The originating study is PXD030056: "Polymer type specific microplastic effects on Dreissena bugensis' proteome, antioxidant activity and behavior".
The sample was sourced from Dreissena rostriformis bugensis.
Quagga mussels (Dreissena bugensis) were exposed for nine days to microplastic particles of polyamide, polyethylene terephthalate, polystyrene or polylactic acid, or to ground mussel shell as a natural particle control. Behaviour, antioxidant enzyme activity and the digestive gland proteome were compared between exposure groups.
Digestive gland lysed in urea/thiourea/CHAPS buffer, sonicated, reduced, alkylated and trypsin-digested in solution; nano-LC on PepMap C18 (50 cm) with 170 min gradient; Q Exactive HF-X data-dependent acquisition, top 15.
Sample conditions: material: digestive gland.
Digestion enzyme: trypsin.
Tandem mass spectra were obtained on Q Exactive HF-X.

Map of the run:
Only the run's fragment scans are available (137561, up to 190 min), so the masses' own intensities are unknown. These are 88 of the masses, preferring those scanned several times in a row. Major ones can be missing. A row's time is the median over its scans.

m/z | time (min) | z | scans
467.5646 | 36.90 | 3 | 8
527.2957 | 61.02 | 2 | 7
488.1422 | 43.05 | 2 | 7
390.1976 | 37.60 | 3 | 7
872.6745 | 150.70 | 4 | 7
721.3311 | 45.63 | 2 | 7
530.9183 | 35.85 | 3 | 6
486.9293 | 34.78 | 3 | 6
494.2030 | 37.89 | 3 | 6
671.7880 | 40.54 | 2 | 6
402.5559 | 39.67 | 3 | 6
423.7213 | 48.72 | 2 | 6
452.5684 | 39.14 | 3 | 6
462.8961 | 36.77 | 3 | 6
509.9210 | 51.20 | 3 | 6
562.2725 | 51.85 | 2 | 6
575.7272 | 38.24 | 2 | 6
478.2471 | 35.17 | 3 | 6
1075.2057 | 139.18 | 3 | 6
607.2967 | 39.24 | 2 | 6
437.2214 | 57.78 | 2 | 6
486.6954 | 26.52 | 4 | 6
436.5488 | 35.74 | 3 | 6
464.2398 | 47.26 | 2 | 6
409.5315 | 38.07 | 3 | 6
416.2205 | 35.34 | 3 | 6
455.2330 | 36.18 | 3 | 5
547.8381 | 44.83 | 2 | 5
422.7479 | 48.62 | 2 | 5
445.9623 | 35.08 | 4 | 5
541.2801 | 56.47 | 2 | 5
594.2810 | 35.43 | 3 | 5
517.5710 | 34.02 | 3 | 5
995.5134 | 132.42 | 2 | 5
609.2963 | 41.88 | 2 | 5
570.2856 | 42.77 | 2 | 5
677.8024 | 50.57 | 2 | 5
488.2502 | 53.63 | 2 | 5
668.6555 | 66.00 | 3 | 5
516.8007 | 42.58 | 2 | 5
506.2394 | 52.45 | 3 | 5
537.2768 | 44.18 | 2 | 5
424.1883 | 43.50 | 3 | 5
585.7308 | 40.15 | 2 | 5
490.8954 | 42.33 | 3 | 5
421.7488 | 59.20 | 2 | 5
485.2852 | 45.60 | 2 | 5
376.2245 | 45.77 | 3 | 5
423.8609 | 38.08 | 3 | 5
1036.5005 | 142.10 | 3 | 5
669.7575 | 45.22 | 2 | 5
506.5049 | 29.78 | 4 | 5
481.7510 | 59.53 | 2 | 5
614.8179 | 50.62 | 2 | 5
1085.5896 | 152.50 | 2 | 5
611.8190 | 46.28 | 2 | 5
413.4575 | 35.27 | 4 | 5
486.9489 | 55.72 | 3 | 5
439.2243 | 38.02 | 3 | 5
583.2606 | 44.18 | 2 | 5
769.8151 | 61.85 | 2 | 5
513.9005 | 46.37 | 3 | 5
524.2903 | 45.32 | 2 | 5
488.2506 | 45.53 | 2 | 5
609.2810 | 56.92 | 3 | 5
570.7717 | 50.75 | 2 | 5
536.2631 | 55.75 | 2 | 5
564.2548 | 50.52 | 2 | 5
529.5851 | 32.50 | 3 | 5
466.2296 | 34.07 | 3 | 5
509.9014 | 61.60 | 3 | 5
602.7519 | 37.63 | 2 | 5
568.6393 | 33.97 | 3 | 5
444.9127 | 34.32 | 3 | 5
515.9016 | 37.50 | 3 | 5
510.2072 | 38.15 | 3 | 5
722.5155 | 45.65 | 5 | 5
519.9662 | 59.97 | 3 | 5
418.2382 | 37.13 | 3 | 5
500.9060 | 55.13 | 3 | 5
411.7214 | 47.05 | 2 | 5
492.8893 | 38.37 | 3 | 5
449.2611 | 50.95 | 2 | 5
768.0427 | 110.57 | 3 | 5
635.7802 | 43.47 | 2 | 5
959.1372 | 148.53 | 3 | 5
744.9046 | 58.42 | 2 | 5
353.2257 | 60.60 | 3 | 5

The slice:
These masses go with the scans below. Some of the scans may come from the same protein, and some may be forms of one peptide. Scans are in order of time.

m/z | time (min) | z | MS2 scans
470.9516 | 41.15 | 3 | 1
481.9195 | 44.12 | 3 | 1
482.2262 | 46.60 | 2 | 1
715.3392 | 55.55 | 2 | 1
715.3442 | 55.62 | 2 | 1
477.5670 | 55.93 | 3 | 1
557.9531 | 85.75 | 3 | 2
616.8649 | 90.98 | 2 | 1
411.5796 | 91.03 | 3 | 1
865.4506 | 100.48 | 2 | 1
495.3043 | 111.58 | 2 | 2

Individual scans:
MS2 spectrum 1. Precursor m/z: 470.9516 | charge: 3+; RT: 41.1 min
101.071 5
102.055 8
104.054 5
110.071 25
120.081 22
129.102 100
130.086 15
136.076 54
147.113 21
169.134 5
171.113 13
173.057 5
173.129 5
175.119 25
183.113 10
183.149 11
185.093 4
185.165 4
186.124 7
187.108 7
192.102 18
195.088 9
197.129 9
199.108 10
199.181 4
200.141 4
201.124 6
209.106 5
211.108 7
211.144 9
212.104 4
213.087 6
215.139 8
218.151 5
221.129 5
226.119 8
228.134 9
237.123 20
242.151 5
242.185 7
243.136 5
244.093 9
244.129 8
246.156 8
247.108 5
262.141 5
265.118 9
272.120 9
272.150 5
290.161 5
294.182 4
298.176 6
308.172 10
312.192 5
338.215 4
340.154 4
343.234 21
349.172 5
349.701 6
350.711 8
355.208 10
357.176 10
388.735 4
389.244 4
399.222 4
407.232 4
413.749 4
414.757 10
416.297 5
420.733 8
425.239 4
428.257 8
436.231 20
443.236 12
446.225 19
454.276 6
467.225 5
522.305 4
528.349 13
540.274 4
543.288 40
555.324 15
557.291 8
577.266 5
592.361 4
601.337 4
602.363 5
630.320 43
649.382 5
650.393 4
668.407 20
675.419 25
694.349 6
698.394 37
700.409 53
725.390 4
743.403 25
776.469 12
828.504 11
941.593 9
Labelled peaks: y1 = 175.119, y6 = 700.409, y6++ = 350.711, y7 = 828.504, y7++ = 414.757, y8 = 941.593, y10++ = 592.361, y11++ = 649.382, b2 = 228.134, b3 = 357.176, b2-NH3 = 211.108, b3-NH3 = 340.154, a2 = 200.141, immonium E = 102.055
Candidates: {"LNEIIKPNSVKR": "90%"}
Source protein: J domain-containing protein (DPMN_086129, A0A9D4BDF2, Dreissena polymorpha)
Probable co-eluting peptide: TPLSPAEAR [z=2] - b2 = 199.108, y2 = 246.156, b3 = 312.192, b4 = 399.222, y5 = 543.288, y6 = 630.320, y7 = 743.403

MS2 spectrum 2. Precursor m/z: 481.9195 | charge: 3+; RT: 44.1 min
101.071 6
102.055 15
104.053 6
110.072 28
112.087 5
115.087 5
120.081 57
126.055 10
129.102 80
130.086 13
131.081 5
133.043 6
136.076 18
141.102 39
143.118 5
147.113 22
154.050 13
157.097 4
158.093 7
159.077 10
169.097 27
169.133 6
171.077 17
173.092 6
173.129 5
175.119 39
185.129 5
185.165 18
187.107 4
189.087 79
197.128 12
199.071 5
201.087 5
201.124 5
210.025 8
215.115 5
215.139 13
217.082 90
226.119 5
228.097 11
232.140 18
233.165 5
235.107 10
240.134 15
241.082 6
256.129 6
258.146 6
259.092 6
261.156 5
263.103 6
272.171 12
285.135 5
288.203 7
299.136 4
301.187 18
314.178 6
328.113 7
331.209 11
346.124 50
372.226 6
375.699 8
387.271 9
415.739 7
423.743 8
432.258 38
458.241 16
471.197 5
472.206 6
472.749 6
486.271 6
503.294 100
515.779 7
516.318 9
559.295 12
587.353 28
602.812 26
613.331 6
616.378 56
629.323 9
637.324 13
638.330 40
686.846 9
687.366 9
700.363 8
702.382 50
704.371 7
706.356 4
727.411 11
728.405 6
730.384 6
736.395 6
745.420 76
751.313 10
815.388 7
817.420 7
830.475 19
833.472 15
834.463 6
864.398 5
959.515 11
Labelled peaks: y1 = 175.119, y2 = 288.203, y3 = 387.271, y5 = 587.353, y6 = 702.382, y7 = 830.475, y7++ = 415.739, y8 = 959.515, y1-NH3 = 158.093, a1 = 101.071, immonium E = 102.055, immonium R-NH3 = 112.087
Candidates: {"QLQDEKDEAVLR": "90%"}
Source protein: EF-hand domain-containing protein (DPMN_011658, A0A9D4S221, Dreissena polymorpha)

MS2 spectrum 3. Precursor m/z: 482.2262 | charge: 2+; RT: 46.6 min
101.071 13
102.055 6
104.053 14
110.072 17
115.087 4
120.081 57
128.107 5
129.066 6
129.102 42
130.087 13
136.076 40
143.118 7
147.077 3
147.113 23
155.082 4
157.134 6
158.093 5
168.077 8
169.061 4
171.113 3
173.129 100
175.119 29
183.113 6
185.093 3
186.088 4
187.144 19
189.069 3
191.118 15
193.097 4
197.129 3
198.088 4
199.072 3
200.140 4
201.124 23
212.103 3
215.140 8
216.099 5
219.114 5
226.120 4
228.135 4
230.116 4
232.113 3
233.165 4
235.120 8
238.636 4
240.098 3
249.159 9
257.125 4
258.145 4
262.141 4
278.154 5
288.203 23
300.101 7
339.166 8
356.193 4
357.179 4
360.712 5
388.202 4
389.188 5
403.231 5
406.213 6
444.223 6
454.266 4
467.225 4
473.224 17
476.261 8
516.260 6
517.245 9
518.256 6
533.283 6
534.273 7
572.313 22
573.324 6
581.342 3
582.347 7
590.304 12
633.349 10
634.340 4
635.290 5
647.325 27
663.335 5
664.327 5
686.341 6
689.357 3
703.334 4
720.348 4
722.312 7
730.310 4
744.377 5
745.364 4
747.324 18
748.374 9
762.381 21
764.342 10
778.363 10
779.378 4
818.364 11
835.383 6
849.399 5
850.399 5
Labelled peaks: y1 = 175.119, y4 = 476.261, y5 = 533.283, y6 = 590.304, y7 = 647.325, y8 = 778.363, y9 = 835.383, b2 = 186.088, y5-NH3 = 516.260, y9-NH3 = 818.364, b2-H2O = 168.077, b2-NH3 = 169.061, b3-NH3 = 300.101, a1 = 101.071, a2 = 158.093, precursor-H2O++ = 473.224, internal-GGP = 212.103, immonium M = 104.053, immonium F = 120.081
Candidates: {"QGMGGGPGFR": "99%"}
Source protein: J domain-containing protein (DPMN_086129, A0A9D4BDF2, Dreissena polymorpha)

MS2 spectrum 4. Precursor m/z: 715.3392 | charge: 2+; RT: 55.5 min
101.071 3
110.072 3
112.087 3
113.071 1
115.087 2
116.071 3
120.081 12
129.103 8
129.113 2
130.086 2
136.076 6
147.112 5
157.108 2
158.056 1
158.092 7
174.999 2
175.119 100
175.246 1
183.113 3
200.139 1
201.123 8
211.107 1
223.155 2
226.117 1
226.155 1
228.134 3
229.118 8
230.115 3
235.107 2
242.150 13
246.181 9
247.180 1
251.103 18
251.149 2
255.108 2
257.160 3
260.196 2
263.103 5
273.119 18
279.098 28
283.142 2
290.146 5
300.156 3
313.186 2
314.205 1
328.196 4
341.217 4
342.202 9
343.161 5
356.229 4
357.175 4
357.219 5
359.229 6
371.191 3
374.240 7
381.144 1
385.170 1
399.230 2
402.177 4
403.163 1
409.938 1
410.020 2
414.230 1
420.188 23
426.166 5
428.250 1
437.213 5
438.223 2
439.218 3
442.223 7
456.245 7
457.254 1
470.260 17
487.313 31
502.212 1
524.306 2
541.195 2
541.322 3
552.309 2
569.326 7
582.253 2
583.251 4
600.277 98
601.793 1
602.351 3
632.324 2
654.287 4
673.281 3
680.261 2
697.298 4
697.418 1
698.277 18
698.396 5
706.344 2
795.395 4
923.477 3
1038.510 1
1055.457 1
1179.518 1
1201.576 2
Labelled peaks: y1 = 147.112, y2 = 260.196, y6 = 632.324, y7 = 795.395, y8 = 923.477, y9 = 1038.510, y10 = 1201.576, b2 = 229.118, y1-H2O = 129.103, y1-NH3 = 130.086, y4-H2O = 428.250, b2-H2O = 211.107, a2 = 201.123, precursor-H2O++ = 706.344, immonium Y = 136.076
Candidates: {"EVYDKYGEEGLK": "90%"}
Source protein: J domain-containing protein (DPMN_086129, A0A9D4BDF2, Dreissena polymorpha)

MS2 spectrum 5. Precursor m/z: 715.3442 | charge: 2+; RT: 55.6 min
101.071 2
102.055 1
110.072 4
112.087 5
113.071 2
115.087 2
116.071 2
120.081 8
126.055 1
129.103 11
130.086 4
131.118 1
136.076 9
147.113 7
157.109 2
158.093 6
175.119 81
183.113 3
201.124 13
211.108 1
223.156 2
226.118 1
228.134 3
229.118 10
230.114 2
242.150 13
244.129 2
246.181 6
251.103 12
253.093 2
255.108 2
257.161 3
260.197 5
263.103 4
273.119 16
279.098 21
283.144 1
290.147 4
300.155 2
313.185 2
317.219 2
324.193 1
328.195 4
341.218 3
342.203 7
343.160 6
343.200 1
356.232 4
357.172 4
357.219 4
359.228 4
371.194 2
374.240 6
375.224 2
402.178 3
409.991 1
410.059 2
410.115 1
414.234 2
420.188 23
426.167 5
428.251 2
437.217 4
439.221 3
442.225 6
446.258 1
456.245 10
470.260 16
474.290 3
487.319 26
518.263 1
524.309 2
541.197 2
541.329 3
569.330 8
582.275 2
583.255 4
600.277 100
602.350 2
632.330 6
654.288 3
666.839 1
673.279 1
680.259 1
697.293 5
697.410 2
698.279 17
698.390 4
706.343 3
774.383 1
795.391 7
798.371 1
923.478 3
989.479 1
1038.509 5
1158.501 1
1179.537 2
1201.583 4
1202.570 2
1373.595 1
The same precursor as scan 4 and at about the same time. Shared peaks include scan 4's b2, y1, y2, y6, y7, y8, y9 and y10.
Labelled peaks: y1 = 147.113, y2 = 260.197, y3 = 317.219, y4 = 446.258, y6 = 632.330, y7 = 795.391, y8 = 923.478, y9 = 1038.509, y10 = 1201.583, b2 = 229.118, b6 = 798.371, y1-H2O = 129.103, y1-NH3 = 130.086, y4-H2O = 428.251, b2-H2O = 211.108, a1 = 102.055, a2 = 201.124, precursor-H2O++ = 706.343, immonium Y = 136.076
Candidates: {"EVYDKYGEEGLK": "90%"}
Source protein: J domain-containing protein (DPMN_086129, A0A9D4BDF2, Dreissena polymorpha)

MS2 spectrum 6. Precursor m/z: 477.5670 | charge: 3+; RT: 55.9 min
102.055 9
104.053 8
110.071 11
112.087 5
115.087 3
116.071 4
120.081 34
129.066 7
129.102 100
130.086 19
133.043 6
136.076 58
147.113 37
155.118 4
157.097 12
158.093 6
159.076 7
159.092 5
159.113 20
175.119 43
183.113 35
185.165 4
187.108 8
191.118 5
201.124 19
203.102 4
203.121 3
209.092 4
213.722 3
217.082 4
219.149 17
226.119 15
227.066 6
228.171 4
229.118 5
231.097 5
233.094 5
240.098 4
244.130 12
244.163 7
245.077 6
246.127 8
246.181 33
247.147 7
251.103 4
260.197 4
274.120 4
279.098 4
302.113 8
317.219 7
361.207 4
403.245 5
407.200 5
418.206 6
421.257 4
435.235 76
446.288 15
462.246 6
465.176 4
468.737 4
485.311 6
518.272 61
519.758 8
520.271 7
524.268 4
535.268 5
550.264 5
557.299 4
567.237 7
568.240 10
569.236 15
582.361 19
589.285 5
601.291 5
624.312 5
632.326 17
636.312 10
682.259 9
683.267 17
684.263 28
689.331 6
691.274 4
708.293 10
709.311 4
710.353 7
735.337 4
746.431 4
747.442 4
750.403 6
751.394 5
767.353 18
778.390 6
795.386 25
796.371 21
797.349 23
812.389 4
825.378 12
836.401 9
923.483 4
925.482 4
Labelled peaks: y1 = 147.113, y2 = 260.197, y3 = 317.219, y3++ = 159.113, y6 = 632.326, y7 = 795.386, y8 = 923.483, y8++ = 462.246, y9++ = 519.758, y10++ = 601.291, b2 = 229.118, y1-H2O = 129.102, y1-NH3 = 130.086, y5-H2O = 557.299, a1 = 102.055, a2 = 201.124, immonium Y = 136.076
Candidates: {"EVYDKYGEEGLK picked at isotope +1": "99%"}
Source protein: J domain-containing protein (DPMN_086129, A0A9D4BDF2, Dreissena polymorpha)

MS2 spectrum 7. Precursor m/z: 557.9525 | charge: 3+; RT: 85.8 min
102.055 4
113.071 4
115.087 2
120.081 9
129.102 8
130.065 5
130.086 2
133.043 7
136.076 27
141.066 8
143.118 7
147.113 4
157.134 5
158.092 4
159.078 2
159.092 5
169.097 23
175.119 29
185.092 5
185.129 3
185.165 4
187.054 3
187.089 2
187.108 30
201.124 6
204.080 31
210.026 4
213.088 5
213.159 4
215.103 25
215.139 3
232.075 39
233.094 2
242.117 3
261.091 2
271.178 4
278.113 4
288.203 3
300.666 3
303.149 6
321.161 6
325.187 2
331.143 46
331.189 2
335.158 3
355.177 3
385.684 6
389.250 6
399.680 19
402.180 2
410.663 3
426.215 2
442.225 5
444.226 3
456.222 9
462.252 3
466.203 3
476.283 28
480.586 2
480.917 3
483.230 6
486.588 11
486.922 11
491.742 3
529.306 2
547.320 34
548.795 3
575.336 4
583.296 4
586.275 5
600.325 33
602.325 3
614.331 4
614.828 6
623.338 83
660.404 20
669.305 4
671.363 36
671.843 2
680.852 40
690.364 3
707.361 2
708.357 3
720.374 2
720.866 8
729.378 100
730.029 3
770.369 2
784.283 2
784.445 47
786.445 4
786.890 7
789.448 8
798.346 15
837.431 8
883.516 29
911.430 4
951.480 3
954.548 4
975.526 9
Labelled peaks: y1 = 175.119, y2 = 288.203, y3 = 389.250, y4 = 476.283, y5 = 547.320, y6 = 660.404, y7 = 789.448, y8 = 975.526, y10++ = 623.338, y11++ = 680.852, y12++ = 729.378, y12+++ = 486.588, y13++ = 786.890, b2 = 215.103, y1-NH3 = 158.092, y2-NH3 = 271.178, y5-H2O = 529.306, y10-H2O++ = 614.331, y10-NH3++ = 614.828, y11-H2O++ = 671.843, y12-H2O++ = 720.374, y12-NH3++ = 720.866, a2 = 187.108, internal-AS-H2O = 141.066, internal-LA-CO = 157.134, internal-AS = 159.078, internal-DP-CO = 185.092, internal-LA = 185.129, internal-DP = 213.088, internal-TL = 215.139, internal-PDNR = 483.230, internal-NRWE = 586.275, immonium E = 102.055, immonium W = 159.092, y12+++ isotope = 486.922
Candidates: {"VDPDNRWELASTLR": "99%"}
Source protein: Signal peptidase complex subunit 2 (DPMN_033680, A0A9D4M7G4, Dreissena polymorpha)
Probable co-eluting peptide: C(cam)AVIAPWAAR [z=2] - b2 = 232.075, b3 = 331.143, b4 = 444.226, y5 = 600.325, y6 = 671.363, y7 = 784.445, y8 = 883.516, y9 = 954.548

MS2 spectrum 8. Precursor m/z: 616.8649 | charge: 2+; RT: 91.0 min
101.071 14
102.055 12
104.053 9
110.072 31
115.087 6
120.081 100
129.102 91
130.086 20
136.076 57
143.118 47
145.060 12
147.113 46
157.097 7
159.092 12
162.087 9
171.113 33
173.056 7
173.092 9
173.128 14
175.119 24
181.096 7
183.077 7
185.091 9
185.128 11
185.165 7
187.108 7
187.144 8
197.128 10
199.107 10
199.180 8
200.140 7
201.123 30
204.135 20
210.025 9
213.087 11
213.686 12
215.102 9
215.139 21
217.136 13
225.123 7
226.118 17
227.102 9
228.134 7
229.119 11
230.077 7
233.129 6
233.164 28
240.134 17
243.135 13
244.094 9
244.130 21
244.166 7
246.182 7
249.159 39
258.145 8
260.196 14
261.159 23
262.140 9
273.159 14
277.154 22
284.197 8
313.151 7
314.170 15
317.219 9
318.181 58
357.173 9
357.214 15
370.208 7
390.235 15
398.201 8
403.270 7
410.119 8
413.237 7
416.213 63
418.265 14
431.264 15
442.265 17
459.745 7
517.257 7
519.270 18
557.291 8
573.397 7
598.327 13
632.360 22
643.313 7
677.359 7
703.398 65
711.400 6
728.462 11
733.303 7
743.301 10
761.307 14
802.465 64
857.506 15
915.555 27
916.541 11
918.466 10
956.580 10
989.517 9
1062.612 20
Labelled peaks: y1 = 147.113, y2 = 262.140, y3 = 390.235, y4 = 519.270, y5 = 632.360, y6 = 703.398, y7 = 802.465, y8 = 915.555, y9 = 1062.612, b2 = 171.113, b3 = 318.181, b4 = 431.264, y1-H2O = 129.102, y1-NH3 = 130.086, y2-H2O = 244.130, a2 = 143.118, a4 = 403.270, internal-LVA = 284.197, internal-ALE = 314.170, internal-VALE = 413.237, internal-ALEK = 442.265, immonium E = 102.055, immonium F = 120.081
Candidates: {"GIFLVALEKDK": "99%"}
Source protein: Signal peptidase complex subunit 2 (DPMN_033680, A0A9D4M7G4, Dreissena polymorpha)

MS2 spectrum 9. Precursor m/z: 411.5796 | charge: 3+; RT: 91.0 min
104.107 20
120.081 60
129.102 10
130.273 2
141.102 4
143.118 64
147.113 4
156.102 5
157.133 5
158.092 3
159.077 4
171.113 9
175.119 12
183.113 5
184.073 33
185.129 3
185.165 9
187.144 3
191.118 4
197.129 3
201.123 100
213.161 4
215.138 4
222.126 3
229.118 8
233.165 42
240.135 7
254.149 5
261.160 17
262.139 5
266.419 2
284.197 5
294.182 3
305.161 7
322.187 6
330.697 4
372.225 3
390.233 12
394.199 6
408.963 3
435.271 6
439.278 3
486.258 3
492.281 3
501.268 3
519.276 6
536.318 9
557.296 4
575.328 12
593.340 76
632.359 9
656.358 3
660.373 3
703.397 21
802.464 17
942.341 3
Same neutral mass as scan 8, in a different charge state and at about the same time. The peaks in common include scan 8's b2, y1, y2, y3, y4, y5, y6 and y7.
Labelled peaks: y1 = 147.113, y2 = 262.139, y3 = 390.233, y4 = 519.276, y5 = 632.359, y6 = 703.397, y7 = 802.464, b2 = 171.113, y1-H2O = 129.102, y3-H2O = 372.225, y4-H2O = 501.268, a2 = 143.118, internal-LVA = 284.197, internal-LEKD = 486.258, immonium F = 120.081
Candidates: {"GIFLVALEKDK": "99%"}
Source protein: Signal peptidase complex subunit 2 (DPMN_033680, A0A9D4M7G4, Dreissena polymorpha)

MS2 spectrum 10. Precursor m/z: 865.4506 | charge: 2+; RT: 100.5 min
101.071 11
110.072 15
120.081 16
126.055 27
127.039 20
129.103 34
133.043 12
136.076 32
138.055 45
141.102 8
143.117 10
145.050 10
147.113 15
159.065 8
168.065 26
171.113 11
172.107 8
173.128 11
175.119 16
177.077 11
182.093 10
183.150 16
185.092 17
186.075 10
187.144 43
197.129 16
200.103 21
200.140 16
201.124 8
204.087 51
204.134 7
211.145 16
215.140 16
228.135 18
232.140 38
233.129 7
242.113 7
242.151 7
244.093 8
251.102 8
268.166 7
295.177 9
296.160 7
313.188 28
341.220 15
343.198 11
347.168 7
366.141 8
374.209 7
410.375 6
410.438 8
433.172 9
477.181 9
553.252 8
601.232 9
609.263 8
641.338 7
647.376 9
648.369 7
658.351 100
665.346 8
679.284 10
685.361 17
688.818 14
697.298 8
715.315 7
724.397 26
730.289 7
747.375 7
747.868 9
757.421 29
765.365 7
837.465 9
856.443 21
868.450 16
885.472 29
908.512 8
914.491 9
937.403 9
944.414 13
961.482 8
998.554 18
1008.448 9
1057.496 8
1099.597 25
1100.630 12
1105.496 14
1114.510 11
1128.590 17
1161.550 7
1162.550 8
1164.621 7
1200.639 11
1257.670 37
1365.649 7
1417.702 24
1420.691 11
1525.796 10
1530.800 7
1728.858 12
Labelled peaks: y1 = 175.119, y2 = 232.140, y3 = 347.168, y6 = 658.351, y7 = 757.421, y8 = 885.472, y9 = 998.554, y10 = 1099.597, y11 = 1200.639, y12 = 1257.670, y13 = 1417.702, y14 = 1530.800, b2 = 200.103, b3 = 313.188, y8-NH3 = 868.450, b2-H2O = 182.093, b3-H2O = 295.177, b3-NH3 = 296.160, b7-NH3 = 715.315, a1 = 101.071, a2 = 172.107, precursor-H2O++ = 856.443, internal-LQV = 341.220, internal-TLQ = 343.198, immonium C(cam) = 133.043
Candidates: {"QALC(cam)GTTLQVPTIDGR": "99%"}
Source protein: J domain-containing protein (DPMN_086129, A0A9D4BDF2, Dreissena polymorpha)

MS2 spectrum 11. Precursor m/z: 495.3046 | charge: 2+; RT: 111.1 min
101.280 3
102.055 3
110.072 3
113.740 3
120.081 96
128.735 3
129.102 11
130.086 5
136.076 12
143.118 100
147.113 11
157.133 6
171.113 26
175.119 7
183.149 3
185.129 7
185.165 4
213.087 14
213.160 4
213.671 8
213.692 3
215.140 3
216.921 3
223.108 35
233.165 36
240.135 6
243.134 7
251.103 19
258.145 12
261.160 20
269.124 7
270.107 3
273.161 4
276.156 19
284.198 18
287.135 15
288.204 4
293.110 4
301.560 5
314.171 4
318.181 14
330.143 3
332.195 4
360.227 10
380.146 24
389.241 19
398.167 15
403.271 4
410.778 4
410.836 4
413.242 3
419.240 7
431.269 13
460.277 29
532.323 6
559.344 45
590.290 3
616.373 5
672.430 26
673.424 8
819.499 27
Relative to scan 8, this peptide measures about 243.12 Da lighter. Recurring here: scan 8's b2, b3, b4 and y1. Shifted by that mass: that scan's y4 to 276.156 (y2 here), y5 to 389.241 (y3 here), y6 to 460.277 (y4 here), y7 to 559.344 (y5 here), y8 to 672.430 (y6 here).
Labelled peaks: y1 = 147.113, y2 = 276.156, y3 = 389.241, y4 = 460.277, y5 = 559.344, y6 = 672.430, y7 = 819.499, b2 = 171.113, b3 = 318.181, b4 = 431.269, y1-H2O = 129.102, y1-NH3 = 130.086, y2-H2O = 258.145, a2 = 143.118, a4 = 403.271, internal-AL-CO = 157.133, internal-AL = 185.129, internal-LV-CO = 185.165, internal-LV = 213.160, internal-LE-CO = 215.140, internal-IF-CO = 233.165, internal-LE = 243.134, internal-IF = 261.160, internal-LVA = 284.198, internal-ALE = 314.171, internal-FLV = 360.227, internal-VALE = 413.242, immonium E = 102.055, immonium F = 120.081
Candidates: {"GIFLVALEK": "99%"}
Source protein: Signal peptidase complex subunit 2 (DPMN_033680, A0A9D4M7G4, Dreissena polymorpha)

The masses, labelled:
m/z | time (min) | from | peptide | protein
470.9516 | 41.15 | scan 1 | LNEIIKPNSVKR | J domain-containing protein (A0A9D4BDF2)
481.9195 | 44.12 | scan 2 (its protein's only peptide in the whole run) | QLQDEKDEAVLR | EF-hand domain-containing protein (A0A9D4S221) (rests on one peptide)
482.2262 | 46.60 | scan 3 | QGMGGGPGFR | J domain-containing protein (A0A9D4BDF2)
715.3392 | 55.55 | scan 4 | EVYDKYGEEGLK | J domain-containing protein (A0A9D4BDF2)
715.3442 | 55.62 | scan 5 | EVYDKYGEEGLK | J domain-containing protein (A0A9D4BDF2)
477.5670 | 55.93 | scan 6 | EVYDKYGEEGLK picked at isotope +1 | J domain-containing protein (A0A9D4BDF2)
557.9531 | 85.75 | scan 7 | VDPDNRWELASTLR | Signal peptidase complex subunit 2 (A0A9D4M7G4)
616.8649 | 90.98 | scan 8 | GIFLVALEKDK | Signal peptidase complex subunit 2 (A0A9D4M7G4)
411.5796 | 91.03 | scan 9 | GIFLVALEKDK | Signal peptidase complex subunit 2 (A0A9D4M7G4)
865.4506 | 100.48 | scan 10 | QALC(cam)GTTLQVPTIDGR | J domain-containing protein (A0A9D4BDF2)
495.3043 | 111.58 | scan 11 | GIFLVALEK | Signal peptidase complex subunit 2 (A0A9D4M7G4)

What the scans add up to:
- Scans 1, 3, 4, 5, 6 and 10: 4 peptides of J domain-containing protein (DPMN_086129, A0A9D4BDF2, Dreissena polymorpha). These scans cover residues 62-73, 117-126, 269-284 and 290-301 of its 412 residues.
- Scans 7, 8, 9 and 11: 3 peptides of Signal peptidase complex subunit 2 (DPMN_033680, A0A9D4M7G4, Dreissena polymorpha). These scans cover residues 111-121 and 124-137 of its 198 residues.